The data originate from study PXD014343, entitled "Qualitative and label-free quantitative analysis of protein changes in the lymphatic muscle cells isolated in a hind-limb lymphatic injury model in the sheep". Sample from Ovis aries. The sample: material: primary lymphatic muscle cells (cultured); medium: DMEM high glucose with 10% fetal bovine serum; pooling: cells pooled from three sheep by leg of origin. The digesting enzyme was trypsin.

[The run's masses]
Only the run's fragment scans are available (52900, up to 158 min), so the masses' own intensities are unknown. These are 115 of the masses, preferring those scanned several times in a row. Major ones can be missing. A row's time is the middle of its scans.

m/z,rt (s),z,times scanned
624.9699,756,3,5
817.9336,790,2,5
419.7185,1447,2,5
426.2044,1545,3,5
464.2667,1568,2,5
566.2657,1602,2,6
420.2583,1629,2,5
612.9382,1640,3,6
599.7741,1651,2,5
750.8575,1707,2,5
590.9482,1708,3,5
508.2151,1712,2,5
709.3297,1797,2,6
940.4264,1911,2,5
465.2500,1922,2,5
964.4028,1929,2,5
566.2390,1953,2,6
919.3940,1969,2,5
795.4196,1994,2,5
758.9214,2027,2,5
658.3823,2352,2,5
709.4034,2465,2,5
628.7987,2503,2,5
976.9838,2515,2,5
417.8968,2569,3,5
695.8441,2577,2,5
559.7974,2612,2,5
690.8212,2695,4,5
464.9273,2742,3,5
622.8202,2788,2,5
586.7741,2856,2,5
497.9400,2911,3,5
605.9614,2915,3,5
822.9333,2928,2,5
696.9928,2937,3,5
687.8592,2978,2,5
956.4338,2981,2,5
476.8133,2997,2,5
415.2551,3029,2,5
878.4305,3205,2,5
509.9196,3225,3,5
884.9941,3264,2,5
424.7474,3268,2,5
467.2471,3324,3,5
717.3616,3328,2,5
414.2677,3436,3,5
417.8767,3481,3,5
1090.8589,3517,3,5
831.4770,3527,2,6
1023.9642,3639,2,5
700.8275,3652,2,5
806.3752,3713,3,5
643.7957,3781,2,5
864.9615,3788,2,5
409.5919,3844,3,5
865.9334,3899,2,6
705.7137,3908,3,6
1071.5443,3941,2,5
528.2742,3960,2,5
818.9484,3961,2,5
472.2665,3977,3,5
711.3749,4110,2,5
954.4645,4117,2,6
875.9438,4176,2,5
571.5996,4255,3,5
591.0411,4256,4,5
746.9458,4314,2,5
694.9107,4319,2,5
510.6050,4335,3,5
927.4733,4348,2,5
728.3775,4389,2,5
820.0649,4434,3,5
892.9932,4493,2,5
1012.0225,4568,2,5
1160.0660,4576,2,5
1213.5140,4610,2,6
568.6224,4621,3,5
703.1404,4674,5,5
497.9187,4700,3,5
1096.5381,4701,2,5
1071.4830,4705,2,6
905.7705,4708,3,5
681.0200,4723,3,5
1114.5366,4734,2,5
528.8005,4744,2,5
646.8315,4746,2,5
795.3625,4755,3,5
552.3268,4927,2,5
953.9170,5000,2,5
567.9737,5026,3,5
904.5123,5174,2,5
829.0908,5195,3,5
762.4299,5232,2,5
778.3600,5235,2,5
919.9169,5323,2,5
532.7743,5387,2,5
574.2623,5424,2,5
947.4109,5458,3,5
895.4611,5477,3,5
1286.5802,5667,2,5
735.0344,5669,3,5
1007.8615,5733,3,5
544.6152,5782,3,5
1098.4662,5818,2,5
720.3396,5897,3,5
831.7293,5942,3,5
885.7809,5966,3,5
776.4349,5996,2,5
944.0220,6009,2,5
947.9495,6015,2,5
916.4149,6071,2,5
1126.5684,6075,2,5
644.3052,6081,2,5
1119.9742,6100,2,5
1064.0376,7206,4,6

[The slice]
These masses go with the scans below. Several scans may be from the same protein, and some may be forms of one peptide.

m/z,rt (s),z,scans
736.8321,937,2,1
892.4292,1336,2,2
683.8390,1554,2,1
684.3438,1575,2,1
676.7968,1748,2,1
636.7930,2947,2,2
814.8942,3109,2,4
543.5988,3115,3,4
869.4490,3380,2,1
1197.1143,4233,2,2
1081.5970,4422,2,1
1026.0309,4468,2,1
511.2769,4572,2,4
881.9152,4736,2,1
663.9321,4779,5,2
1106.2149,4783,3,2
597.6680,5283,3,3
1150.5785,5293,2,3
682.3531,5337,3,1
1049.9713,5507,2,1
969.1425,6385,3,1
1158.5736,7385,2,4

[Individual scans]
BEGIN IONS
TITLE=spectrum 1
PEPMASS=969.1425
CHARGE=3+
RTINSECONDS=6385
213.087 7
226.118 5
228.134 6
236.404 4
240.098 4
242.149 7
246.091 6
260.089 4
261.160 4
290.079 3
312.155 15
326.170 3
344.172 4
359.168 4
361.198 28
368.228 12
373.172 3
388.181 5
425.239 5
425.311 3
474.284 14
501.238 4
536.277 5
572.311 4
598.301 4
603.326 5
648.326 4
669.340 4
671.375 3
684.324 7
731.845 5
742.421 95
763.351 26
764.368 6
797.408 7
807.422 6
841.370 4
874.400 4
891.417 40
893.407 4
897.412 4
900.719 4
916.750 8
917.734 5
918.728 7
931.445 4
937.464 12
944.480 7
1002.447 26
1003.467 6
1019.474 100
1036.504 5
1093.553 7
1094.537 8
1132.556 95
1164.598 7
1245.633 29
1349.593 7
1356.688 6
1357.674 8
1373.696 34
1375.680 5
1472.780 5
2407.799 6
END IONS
Best hit: DKEPDVLFVGDSMVQLLQQC[+57.0215]EIWR (prob. 99%)
Source protein: Platelet activating factor acetylhydrolase 1b catalytic subunit 2 (PAFAH1B2, A0AC11EEQ6)
Identified fragments:
213.087: int. PD
226.118: b2-18
228.134: int. VQ
242.149: int. QL
260.089: int. GDS
261.160: int. LF
290.079: int. C[+57.0215]E
312.155: int. PDV
344.172: y2-17
361.198: y2
373.172: b3
425.239: int. PDVL
474.284: y3
501.238: y7-18^2
572.311: int. PDVLF
603.326: y4
671.375: int. PDVLFV
684.324: b6
763.351: y5
797.408: b7
874.400: y6-17
891.417: y6
944.480: b8
1002.447: y7-17
1019.474: y7
1132.556: y8
1245.633: y9
1356.688: y10-17
1373.696: y10
1472.780: y11

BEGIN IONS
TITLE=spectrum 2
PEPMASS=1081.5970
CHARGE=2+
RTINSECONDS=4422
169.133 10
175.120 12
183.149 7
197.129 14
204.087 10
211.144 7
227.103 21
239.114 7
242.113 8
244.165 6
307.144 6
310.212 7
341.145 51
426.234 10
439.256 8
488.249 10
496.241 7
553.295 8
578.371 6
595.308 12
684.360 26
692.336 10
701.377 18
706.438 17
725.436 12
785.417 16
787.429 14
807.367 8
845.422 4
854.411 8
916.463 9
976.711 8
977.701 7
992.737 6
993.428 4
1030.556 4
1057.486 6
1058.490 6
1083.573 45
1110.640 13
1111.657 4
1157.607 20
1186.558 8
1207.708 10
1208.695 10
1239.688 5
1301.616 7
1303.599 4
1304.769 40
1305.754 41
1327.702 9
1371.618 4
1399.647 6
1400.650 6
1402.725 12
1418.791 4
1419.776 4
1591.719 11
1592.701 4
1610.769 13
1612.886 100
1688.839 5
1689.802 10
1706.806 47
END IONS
Best hit: AAYPVLENPPLIVTPSQQPK (prob. 70%)
Source protein: Arginyl-tRNA synthetase 1 (RARS1, A0AC11BUE9), if the peptide is right
Identified fragments:
244.165: y2
684.360: y6
701.377: y13-17^2
785.417: y7
1110.640: y10
1207.708: y11
1304.769: y12
1418.791: y13

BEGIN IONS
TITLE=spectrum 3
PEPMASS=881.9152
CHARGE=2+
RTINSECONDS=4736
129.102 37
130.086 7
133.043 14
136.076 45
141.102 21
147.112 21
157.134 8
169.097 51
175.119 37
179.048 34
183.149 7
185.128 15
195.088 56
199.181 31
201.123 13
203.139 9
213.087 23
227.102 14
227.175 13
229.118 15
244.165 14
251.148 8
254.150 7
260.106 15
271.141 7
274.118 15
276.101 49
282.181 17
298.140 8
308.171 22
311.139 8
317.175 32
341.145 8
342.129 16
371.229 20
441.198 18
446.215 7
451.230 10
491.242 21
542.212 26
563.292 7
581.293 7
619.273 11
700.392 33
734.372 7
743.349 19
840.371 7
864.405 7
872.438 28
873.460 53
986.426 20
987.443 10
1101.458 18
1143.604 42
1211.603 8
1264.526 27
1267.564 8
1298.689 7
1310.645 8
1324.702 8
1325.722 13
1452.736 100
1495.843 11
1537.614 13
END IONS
Best hit: unassigned

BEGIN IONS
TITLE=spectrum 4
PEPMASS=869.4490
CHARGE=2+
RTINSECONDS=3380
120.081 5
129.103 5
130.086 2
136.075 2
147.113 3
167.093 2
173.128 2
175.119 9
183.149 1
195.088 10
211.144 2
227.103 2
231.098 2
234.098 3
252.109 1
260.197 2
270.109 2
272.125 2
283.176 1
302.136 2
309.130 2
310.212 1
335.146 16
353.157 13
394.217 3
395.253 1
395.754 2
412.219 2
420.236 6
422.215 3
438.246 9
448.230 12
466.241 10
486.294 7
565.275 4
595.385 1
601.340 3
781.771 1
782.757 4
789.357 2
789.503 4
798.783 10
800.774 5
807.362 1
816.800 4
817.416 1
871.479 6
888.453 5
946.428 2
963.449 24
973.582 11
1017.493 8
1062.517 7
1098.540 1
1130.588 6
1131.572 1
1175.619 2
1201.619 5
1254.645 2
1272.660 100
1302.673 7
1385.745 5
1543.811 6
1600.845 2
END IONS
Best hit: HGGTIPIVPTAEFQDR (prob. 99%)
Source protein: Glutamate dehydrogenase 1 (GLUD1, A0AC11CRH7)
Identified fragments:
120.081: immonium F
167.093: a2
175.119: y1
183.149: int. IP-28
195.088: b2
211.144: int. IP
234.098: b3-18
252.109: b3
302.136: int. TAE
310.212: int. PIV
335.146: b4-18
353.157: b4
438.246: a5
448.230: b5-18
466.241: b5
565.275: y4
946.428: y8-17
963.449: y8
1062.517: y9
1175.619: y10
1254.645: y11-18
1272.660: y11
1302.673: b13-18
1385.745: y12
1543.811: y14
1600.845: y15

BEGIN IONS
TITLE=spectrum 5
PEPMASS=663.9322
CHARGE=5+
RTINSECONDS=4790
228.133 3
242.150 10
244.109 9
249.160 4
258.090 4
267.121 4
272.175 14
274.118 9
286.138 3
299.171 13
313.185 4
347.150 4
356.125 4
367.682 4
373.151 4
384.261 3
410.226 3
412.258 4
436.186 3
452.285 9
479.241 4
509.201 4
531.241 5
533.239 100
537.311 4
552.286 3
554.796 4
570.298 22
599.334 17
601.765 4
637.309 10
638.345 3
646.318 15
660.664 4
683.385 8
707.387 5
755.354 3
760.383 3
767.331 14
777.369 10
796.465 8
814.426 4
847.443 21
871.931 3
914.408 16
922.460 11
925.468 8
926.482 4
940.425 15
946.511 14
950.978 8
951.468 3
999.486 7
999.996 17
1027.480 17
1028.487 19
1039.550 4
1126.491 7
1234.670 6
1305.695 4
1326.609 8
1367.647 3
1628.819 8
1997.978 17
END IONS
Best hit: VNHQTGPIVWGEPGTN[+0.9840]GQHAFYQLIHQGTK (prob. 95%)
Source protein: Glucose-6-phosphate isomerase (GPI, A0AC11BKA2)
Identified fragments:
367.682: b7^2
373.151: int. WGE
479.241: b4
552.286: y5-18
570.298: y5
637.309: b6
683.385: y6
796.465: y7
814.426: y14^2
847.443: b8
871.931: y15^2
922.460: y16^2
946.511: b9
950.978: y17^2
999.486: y18^2
1234.670: y10
1305.695: y11
1997.978: y18

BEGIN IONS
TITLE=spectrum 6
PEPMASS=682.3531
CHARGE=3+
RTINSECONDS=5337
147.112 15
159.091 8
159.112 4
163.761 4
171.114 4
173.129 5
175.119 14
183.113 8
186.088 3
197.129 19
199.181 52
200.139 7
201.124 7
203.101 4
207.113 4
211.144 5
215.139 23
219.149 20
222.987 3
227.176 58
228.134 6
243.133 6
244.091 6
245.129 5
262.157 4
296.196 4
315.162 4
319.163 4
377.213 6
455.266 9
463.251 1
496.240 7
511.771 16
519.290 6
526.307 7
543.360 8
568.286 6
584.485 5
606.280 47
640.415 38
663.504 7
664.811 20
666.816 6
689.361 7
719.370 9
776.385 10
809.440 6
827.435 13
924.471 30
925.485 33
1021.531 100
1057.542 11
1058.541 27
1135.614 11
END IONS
Best hit: ELFSPLHALNFGIGGDTTR (prob. 75%)
Source protein: Platelet activating factor acetylhydrolase 1b catalytic subunit 2 (PAFAH1B2, A0AC11EEQ6), if the peptide is right
Identified fragments:
175.119: y1
215.139: a2
243.133: b2
377.213: y3
606.280: y6
719.370: y7
776.385: y8

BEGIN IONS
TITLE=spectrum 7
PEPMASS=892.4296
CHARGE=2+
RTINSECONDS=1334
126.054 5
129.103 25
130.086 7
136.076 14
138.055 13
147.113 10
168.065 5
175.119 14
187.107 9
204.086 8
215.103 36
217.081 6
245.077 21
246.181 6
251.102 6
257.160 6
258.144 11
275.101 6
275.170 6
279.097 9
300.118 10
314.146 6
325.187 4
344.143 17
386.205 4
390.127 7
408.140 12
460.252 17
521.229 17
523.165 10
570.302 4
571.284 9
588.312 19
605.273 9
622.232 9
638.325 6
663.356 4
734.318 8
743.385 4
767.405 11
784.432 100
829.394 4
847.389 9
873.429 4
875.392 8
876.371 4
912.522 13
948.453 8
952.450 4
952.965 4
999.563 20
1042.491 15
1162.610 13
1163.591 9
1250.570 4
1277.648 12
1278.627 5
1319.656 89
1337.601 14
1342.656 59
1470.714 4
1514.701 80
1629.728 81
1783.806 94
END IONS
Best hit: VDEYDYSKPVQGQQK (prob. 99%)
Source protein: Succinate dehydrogenase complex flavoprotein subunit A (SDHA, A0AC11EMC2)
Identified fragments:
129.103: y1-18
130.086: y1-17
136.076: immonium Y
147.113: y1
187.107: a2
215.103: b2
257.160: y2-18
258.144: y2-17
275.170: y2
314.146: int. QGQ
325.187: int. PVQ
344.143: b3
386.205: y3-17
390.127: int. DEY-18
408.140: int. DEY
460.252: y4
523.165: int. DEYD
571.284: y5-17
588.312: y5
622.232: b5
638.325: int. PVQGQQ
767.405: y7-17
784.432: y7
912.522: y8
999.563: y9
1162.610: y10
1277.648: y11

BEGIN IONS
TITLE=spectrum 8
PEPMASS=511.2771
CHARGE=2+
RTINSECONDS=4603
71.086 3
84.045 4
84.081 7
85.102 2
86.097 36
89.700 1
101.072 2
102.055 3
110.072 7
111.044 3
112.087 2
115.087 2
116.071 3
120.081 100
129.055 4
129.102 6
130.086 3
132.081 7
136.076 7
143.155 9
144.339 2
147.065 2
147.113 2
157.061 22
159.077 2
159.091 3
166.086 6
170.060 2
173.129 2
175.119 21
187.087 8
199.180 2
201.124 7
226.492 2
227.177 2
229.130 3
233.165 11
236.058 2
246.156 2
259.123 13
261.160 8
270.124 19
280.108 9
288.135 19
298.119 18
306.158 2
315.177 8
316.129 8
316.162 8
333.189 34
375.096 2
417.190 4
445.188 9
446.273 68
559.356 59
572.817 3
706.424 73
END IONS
Best hit: EWFLLSAR (prob. 99%)
Source protein: Glucose-6-phosphate isomerase (GPI, A0AC11BKA2)
Identified fragments:
84.045: immonium E-18
86.097: immonium L/I
102.055: a1
112.087: immonium R-17
120.081: immonium F
159.077: int. SA
159.091: immonium W
173.129: int. LS-28
175.119: y1
199.180: int. LL-28
201.124: int. LS
227.177: int. LL
229.130: y2-17
233.165: int. FL-28
246.156: y2
261.160: int. FL
288.135: a2
298.119: b2-18
315.177: y3-18
316.129: b2
316.162: y3-17
333.189: y3
445.188: b3-18
446.273: y4
559.356: y5
706.424: y6

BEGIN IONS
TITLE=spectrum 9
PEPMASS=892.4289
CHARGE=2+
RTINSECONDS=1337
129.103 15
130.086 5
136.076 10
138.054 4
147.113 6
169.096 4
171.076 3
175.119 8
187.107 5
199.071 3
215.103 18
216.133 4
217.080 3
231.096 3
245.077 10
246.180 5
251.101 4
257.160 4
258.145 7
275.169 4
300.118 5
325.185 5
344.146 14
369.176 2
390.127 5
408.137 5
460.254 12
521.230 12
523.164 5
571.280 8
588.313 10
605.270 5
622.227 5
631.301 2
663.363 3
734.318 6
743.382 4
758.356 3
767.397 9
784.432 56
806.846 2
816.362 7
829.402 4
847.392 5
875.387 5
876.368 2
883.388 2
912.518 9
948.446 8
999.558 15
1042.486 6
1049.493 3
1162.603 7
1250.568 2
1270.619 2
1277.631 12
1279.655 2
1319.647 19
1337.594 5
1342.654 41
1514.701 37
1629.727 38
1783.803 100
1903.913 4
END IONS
Same precursor as scan 7 and at about the same time. The peaks in common include that scan's y2, y4, y5, y7, y8, y9, y10 and y11.
Best hit: VDEYDYSKPVQGQQK (prob. 99%)
Source protein: Succinate dehydrogenase complex flavoprotein subunit A (SDHA, A0AC11EMC2)
Identified fragments:
129.103: y1-18
130.086: y1-17
136.076: immonium Y
147.113: y1
187.107: a2
215.103: b2
257.160: y2-18
258.145: y2-17
275.169: y2
325.185: int. PVQ
344.146: b3
390.127: int. DEY-18
408.137: int. DEY
460.254: y4
523.164: int. DEYD
571.280: y5-17
588.313: y5
622.227: b5
767.397: y7-17
784.432: y7
912.518: y8
999.558: y9
1162.603: y10
1277.631: y11

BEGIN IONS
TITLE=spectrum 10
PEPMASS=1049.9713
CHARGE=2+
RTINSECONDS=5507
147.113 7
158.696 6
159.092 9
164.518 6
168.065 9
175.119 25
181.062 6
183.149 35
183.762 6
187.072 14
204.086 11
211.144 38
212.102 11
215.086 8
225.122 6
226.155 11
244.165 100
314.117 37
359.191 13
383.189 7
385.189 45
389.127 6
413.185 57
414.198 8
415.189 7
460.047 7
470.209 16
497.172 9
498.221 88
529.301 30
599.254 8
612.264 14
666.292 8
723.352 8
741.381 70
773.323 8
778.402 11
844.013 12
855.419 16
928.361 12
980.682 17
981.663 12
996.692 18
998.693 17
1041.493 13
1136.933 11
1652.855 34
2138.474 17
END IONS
Best hit: C[+39.9949]VAVGESDGSIWNPDGIDPK (prob. 70%)
Source protein: Glutamate dehydrogenase 1 (GLUD1, A0AC11CRH7), if the peptide is right
Identified fragments:
147.113: y1
159.092: immonium W
187.072: int. GE
212.102: int. NP
215.086: a2
226.155: y2-18
244.165: y2
314.117: b3
359.191: y3
385.189: a4
389.127: int. GESD
413.185: b4
470.209: b5
498.221: int. PDGID
529.301: y5
599.254: b6
741.381: y7
855.419: y8
1041.493: y9

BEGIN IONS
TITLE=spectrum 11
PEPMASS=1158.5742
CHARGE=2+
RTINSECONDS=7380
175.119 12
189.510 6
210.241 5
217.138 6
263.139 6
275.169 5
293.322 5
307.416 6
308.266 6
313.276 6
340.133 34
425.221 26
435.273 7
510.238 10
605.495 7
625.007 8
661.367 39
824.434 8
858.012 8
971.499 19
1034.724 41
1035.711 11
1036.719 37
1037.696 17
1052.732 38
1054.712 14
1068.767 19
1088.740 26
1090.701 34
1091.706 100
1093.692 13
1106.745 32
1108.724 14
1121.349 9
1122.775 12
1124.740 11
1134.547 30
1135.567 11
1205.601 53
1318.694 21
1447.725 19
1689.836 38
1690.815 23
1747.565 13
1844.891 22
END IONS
Best hit: EPMIGVNQELAYFYPELFR (prob. 99%)
Source protein: Alpha-S1-casein (CSN1S1, P02662, Bos taurus), a common contaminant
Identified fragments:
175.119: y1
340.133: b3-18
435.273: y3
510.238: b5-18
661.367: y5
824.434: y6
971.499: y7
1205.601: y9
1318.694: y10
1447.725: y11
1689.836: y13

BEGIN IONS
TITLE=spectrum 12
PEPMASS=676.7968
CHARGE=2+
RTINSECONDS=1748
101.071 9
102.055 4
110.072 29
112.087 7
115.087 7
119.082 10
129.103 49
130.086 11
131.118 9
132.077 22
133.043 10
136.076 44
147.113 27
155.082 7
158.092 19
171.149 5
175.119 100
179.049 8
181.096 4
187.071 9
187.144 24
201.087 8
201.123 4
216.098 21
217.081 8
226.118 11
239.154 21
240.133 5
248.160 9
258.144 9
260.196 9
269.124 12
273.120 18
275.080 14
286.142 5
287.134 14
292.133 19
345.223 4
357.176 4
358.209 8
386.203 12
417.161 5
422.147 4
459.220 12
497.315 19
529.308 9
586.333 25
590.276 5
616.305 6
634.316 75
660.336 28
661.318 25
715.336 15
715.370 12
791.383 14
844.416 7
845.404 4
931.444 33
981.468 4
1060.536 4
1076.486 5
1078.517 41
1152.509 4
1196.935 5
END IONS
Best hit: NC[+57.0215]FSEEGPSAVR (prob. 99%)
Source protein: NHL repeat-containing protein 3 (JEQ12_002081, A0A836AA95)
Identified fragments:
102.055: immonium E
112.087: immonium R-17
133.043: immonium C(cam)
158.092: y1-17
175.119: y1
240.133: int. SAV-18
258.144: int. SAV
275.080: b2
345.223: y3
422.147: b3
529.308: y5
586.333: y6
715.370: y7
844.416: y8
931.444: y9
1078.517: y10

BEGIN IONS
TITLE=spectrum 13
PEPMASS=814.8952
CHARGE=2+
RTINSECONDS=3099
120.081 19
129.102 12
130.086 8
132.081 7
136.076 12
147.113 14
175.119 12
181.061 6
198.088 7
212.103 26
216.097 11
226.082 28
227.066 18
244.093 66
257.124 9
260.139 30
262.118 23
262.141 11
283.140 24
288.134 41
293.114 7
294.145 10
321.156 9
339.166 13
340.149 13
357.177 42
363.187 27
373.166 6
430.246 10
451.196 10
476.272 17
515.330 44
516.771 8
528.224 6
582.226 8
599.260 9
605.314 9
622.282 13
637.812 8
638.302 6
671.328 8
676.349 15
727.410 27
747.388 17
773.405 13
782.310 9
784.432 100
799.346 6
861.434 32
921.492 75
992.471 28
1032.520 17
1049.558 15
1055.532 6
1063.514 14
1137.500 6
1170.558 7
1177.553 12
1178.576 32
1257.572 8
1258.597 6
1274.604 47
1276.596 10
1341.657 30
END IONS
Best hit: TWYEQHGPDLNLR (prob. 99%)
Source protein: Glucose-6-phosphate isomerase (GPI, A0AC11BKA2)
Identified fragments:
136.076: immonium Y
175.119: y1
260.139: a2
288.134: b2
451.196: b3
515.330: y4
516.771: y9-17^2
671.328: y11^2
727.410: y6
784.432: y7
921.492: y8
1032.520: y9-17
1049.558: y9
1341.657: y11

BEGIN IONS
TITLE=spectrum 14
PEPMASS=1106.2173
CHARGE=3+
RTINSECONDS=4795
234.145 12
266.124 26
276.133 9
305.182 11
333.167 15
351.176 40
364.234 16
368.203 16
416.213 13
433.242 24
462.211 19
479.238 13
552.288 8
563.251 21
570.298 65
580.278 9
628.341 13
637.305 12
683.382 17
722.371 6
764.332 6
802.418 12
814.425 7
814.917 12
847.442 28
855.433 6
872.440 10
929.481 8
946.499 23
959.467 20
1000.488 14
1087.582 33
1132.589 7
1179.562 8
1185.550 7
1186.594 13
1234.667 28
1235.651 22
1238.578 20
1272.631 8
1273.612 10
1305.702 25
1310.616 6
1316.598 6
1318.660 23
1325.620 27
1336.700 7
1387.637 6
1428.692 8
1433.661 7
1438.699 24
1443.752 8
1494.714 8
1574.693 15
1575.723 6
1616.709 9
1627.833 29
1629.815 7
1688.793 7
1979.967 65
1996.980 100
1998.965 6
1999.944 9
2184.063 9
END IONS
Best hit: VNHQTGPIVWGEPGTN[+0.9840]GQHAFYQLIHQGTK at M+1 (prob. 85%)
Source protein: Glucose-6-phosphate isomerase (GPI, A0AC11BKA2)
Identified fragments:
266.124: int. HQ
305.182: y3
333.167: b3-18
351.176: b3
364.234: int. LIH
416.213: y4-17
433.242: y4
462.211: b4-17
479.238: b4
552.288: y5-18
563.251: b5-17
570.298: y5
580.278: b5
637.305: b6
683.382: y6
814.425: y14^2
847.442: b8
929.481: b9-17
946.499: b9
1087.582: y9
1132.589: b10
1185.550: y21^2
1234.667: y10
1305.702: y11
1318.660: b12
1433.661: b26-17^2
1627.833: y14
1688.793: b16
1979.967: y18-18
2184.063: y20

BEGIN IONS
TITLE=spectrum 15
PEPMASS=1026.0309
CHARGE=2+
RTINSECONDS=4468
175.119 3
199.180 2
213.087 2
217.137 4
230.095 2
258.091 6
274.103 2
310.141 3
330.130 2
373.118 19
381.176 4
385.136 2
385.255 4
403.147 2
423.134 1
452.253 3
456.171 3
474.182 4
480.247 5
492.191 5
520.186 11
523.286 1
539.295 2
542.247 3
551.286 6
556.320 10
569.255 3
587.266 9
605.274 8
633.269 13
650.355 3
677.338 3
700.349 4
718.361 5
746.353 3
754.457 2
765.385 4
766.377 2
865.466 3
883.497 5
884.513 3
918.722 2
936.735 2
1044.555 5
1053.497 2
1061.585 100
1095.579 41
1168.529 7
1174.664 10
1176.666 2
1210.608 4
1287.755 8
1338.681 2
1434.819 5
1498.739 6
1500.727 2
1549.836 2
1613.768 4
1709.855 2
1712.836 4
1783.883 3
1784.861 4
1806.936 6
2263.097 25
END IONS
Best hit: MIPC[+57.0215]DFLIPVQSQHPIR (prob. 99%)
Source protein: Glucose-6-phosphate isomerase (GPI, A0AC11BKA2)
Identified fragments:
175.119: y1
217.137: a2
373.118: int. PC[+57.0215]D
385.255: y3
423.134: int. C[+57.0215]DF
520.186: int. PC[+57.0215]DF
633.269: int. PC[+57.0215]DFL
677.338: int. PVQSQH
746.353: int. PC[+57.0215]DFLI
865.466: y7
1044.555: y9-17
1061.585: y9
1174.664: y10
1287.755: y11
1434.819: y12
1549.836: y13
1709.855: y14
1806.936: y15

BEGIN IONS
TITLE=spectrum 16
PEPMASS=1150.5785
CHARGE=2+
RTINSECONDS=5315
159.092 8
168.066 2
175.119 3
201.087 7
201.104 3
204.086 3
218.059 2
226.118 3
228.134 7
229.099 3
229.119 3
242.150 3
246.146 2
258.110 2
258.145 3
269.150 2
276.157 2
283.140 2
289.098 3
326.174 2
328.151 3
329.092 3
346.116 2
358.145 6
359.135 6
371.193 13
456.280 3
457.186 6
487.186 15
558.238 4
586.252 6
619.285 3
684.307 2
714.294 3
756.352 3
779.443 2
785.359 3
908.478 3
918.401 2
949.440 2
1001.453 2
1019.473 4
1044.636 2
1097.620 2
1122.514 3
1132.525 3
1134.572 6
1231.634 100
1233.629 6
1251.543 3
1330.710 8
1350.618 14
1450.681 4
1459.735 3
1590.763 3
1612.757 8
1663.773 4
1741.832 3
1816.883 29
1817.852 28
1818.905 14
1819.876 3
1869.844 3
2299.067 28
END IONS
Best hit: AELGIPMEEVPPEEINYLTR (prob. 99%)
Source protein: isopentenyl-diphosphate Delta-isomerase (JEQ12_004323, A0A835ZTY5)
Identified fragments:
175.119: y1
201.087: b2
326.174: int. EVP
358.145: int. PME
371.193: b4
487.186: int. PMEE
586.252: int. PMEEV
779.443: y6
908.478: y7
1134.572: y9
1231.634: y10
1330.710: y11
1459.735: y12
1816.883: y15

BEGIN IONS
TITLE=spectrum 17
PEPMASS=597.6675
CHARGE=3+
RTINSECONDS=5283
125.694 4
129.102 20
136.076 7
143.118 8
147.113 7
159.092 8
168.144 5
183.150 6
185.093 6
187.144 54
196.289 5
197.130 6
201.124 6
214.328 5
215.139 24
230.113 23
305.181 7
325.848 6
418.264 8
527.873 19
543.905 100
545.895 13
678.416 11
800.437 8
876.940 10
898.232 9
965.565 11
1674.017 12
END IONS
Best hit: TLASLNPESSLFIIASK (prob. 90%)
Source protein: Glucose-6-phosphate isomerase (GPI, A0AC11BKA2)
Identified fragments:
129.102: y1-18
147.113: y1
187.144: a2
197.130: b2-18
201.124: y4-17^2
215.139: b2
305.181: y3
418.264: y4
678.416: y6
965.565: y9

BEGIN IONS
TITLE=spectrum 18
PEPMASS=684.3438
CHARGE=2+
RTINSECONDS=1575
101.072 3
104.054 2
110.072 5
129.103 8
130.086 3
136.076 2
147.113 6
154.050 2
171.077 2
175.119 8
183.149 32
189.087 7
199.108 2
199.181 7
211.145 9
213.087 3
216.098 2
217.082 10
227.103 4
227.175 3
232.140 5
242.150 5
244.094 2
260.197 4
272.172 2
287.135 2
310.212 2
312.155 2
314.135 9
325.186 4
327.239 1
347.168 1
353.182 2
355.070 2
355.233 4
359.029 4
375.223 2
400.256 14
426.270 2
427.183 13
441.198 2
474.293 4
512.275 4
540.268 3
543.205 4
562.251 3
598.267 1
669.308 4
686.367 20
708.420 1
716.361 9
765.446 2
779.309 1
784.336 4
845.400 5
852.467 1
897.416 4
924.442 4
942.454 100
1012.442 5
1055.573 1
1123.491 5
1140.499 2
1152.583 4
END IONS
Best hit: LIQDLDANHDGR at M+1 (prob. 99%)
Source protein: S100 calcium binding protein A16 (S100A16, A0AC11ANW8)
Identified fragments:
101.072: immonium Q
110.072: immonium H
175.119: y1
199.181: a2
227.175: b2
232.140: y2
327.239: a3
347.168: y3
355.233: b3
562.251: y10-17^2
598.267: y5
669.308: y6
784.336: y7
897.416: y8
1012.442: y9
1123.491: y10-17
1140.499: y10

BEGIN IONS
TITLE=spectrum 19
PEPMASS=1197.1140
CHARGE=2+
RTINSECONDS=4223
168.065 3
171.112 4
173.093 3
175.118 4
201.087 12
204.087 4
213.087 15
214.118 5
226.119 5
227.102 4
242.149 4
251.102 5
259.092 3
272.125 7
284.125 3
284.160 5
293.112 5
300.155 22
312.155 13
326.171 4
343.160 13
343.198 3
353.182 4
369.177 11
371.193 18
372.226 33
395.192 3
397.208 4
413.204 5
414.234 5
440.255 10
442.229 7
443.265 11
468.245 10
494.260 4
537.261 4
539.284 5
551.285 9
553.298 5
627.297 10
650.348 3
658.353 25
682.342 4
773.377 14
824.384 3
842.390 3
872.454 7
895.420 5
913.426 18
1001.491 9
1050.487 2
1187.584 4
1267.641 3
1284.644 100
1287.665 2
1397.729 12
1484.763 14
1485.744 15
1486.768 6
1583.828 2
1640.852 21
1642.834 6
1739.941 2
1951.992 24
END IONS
Best hit: AEVAAPDVGVSLPSVEVDSQAPGAK (prob. 75%)
Identified fragments:
171.112: int. VA
173.093: a2
201.087: b2
213.087: int. PD
226.119: int. APG
242.149: int. VAA
272.125: int. DVG
284.125: int. APD
284.160: int. PSV
300.155: b3
312.155: int. PDV
343.198: a4
353.182: b4-18
369.177: int. PDVG
371.193: b4
372.226: y4
413.204: int. PSVE
414.234: a5
442.229: b5
443.265: y5
468.245: int. PDVGV
539.284: b6
627.297: int. PSVEVD
658.353: y7
773.377: y8
872.454: y9
1001.491: y10
1187.584: y12
1284.644: y13
1397.729: y14
1484.763: y15
1583.828: y16
1640.852: y17
1739.941: y18
1951.992: y20

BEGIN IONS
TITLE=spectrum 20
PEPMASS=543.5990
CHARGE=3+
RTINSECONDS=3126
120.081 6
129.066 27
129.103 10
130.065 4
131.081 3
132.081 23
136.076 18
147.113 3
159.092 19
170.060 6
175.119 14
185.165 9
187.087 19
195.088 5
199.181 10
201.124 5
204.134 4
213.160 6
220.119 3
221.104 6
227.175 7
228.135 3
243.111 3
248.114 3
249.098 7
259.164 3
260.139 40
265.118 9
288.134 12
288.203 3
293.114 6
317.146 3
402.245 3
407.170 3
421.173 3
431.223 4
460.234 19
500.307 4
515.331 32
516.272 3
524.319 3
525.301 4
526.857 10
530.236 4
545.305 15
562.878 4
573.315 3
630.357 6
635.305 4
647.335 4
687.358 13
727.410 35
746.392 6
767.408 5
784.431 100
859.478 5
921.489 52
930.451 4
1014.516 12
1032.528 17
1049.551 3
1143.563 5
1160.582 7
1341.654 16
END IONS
Same neutral mass as scan 13, at another charge and at about the same time. Recurring here: that scan's b2, y1, y4, y6, y7, y8, y9 and y11.
Best hit: TWYEQHGPDLNLR (prob. 99%)
Source protein: Glucose-6-phosphate isomerase (GPI, A0AC11BKA2)
Identified fragments:
136.076: immonium Y
159.092: immonium W
175.119: y1
195.088: int. HG
228.135: int. LN
260.139: a2
265.118: int. YE-28
288.134: b2
288.203: y2
293.114: int. YE
402.245: y3
407.170: int. HGPD
421.173: int. YEQ
515.331: y4
516.272: y9-18^2
630.357: y5
727.410: y6
767.408: y7-17
784.431: y7
921.489: y8
1032.528: y9-17
1049.551: y9
1160.582: y10-18
1341.654: y11

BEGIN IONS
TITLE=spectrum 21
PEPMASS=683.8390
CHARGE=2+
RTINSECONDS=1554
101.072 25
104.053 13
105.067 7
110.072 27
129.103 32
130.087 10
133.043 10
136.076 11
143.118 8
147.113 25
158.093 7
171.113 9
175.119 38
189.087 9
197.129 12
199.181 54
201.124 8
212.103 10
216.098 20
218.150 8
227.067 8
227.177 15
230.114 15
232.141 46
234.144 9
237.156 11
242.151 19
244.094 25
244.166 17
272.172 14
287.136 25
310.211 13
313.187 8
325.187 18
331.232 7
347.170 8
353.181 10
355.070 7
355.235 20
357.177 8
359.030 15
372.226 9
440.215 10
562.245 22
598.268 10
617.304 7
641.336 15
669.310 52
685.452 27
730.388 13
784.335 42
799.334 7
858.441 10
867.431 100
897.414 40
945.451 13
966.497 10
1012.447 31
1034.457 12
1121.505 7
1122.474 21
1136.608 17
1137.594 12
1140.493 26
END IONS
Best hit: LIQDLDANHDGR (prob. 99%)
Source protein: S100 calcium binding protein A16 (S100A16, A0AC11ANW8)
Identified fragments:
101.072: immonium Q
110.072: immonium H
158.093: y1-17
175.119: y1
199.181: a2
216.098: int. QD-28
227.177: b2
232.141: y2
242.151: int. IQ
244.094: int. QD
347.170: y3
355.235: b3
357.177: int. IQD
440.215: y8-18^2
562.245: y10-17^2
598.268: y5
669.310: y6
784.335: y7
897.414: y8
1012.447: y9
1122.474: y10-18
1140.493: y10
Probably co-isolated: TQGLVPEHVETR/2 at m/z 683.36, with b2 230.114, b3 287.136, y5 641.336, y7 867.431, y8 966.497, y10 1136.608

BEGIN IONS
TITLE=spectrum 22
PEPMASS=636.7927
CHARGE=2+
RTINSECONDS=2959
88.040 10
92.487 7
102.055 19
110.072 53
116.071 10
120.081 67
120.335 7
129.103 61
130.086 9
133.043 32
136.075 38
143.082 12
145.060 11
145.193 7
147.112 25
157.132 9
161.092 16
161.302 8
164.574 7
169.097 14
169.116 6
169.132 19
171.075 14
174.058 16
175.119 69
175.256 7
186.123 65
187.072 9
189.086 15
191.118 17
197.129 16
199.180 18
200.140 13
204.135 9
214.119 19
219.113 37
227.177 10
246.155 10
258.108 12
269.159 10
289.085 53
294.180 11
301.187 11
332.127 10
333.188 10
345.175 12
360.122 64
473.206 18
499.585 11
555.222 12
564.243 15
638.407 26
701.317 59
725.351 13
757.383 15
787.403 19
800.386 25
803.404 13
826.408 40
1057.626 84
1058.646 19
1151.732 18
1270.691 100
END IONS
Best hit: [+42.0106]-MDALVAHC[+57.0215]SAR (prob. 99%)
Source protein: Arginyl-tRNA synthetase 1 (RARS1, A0AC11BUE9)
Identified fragments:
88.040: immonium D
110.072: immonium H
133.043: immonium C(cam)
174.058: b1
175.119: y1
246.155: y2
289.085: b2
332.127: a3
333.188: y3
360.122: b3
473.206: b4
701.317: y6
800.386: y7

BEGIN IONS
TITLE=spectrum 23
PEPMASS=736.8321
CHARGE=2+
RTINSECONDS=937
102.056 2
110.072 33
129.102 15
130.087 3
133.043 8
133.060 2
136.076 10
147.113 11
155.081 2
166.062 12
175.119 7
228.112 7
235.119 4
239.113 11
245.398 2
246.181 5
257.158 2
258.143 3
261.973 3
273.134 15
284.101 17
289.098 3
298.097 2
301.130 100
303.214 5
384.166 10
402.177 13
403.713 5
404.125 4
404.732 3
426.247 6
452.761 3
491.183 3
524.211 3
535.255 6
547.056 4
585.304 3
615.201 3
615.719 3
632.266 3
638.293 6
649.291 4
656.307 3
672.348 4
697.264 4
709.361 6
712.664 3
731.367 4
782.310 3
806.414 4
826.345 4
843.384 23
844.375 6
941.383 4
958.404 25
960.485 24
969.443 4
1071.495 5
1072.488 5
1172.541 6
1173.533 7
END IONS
Best hit: YHTIDGHNC[+57.0215]EVK (prob. 99%)
Source protein: Heterogeneous nuclear ribonucleoprotein A3 (HNRNPA3, A0A6P3E192) (or a close relative)
Identified fragments:
102.056: immonium E
110.072: immonium H
129.102: y1-18
130.087: y1-17
133.043: immonium C(cam)
136.076: immonium Y
147.113: y1
239.113: int. HT
246.181: y2
273.134: a2
301.130: b2
384.166: b3-18
402.177: b3
404.125: int. NC[+57.0215]E
535.255: y4
632.266: y5-17
826.345: y7-17
843.384: y7
941.383: y8-17
958.404: y8
1071.495: y9
1172.541: y10

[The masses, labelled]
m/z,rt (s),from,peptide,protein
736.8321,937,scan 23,YHTIDGHNC[+57.0215]EVK,HNRNPA3 (or a close relative)
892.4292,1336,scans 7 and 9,VDEYDYSKPVQGQQK,SDHA
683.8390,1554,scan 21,LIQDLDANHDGR,S100A16
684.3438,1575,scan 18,LIQDLDANHDGR at M+1,S100A16
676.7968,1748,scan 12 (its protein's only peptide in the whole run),NC[+57.0215]FSEEGPSAVR,NHL repeat-containing protein 3 (A0A836AA95) (rests on one peptide)
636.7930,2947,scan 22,[+42.0106]-MDALVAHC[+57.0215]SAR,RARS1
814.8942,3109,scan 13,TWYEQHGPDLNLR,GPI
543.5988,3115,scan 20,TWYEQHGPDLNLR,GPI
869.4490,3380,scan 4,HGGTIPIVPTAEFQDR,GLUD1
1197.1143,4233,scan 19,AEVAAPDVGVSLPSVEVDSQAPGAK (uncertain),-
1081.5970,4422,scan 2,AAYPVLENPPLIVTPSQQPK (uncertain),"RARS1, if the peptide is right"
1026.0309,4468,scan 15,MIPC[+57.0215]DFLIPVQSQHPIR,GPI
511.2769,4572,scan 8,EWFLLSAR,GPI
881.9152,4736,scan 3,unassigned,-
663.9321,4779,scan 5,VNHQTGPIVWGEPGTN[+0.9840]GQHAFYQLIHQGTK,GPI
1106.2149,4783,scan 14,VNHQTGPIVWGEPGTN[+0.9840]GQHAFYQLIHQGTK at M+1,GPI
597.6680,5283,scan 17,TLASLNPESSLFIIASK,GPI
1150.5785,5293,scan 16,AELGIPMEEVPPEEINYLTR,isopentenyl-diphosphate Delta-isomerase (A0A835ZTY5)
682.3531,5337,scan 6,ELFSPLHALNFGIGGDTTR (uncertain),"PAFAH1B2, if the peptide is right"
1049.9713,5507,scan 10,C[+39.9949]VAVGESDGSIWNPDGIDPK (uncertain),"GLUD1, if the peptide is right"
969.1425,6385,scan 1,DKEPDVLFVGDSMVQLLQQC[+57.0215]EIWR,PAFAH1B2
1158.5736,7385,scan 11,EPMIGVNQELAYFYPELFR,"CSN1S1 of Bos taurus, a contaminant"

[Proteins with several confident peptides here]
- Scans 5, 8, 13, 14, 15, 17 and 20: 5 peptides of Glucose-6-phosphate isomerase (GPI, A0AC11BKA2). These scans cover residues 23-35, 203-219, 235-242 and 379-425 of its 565 residues.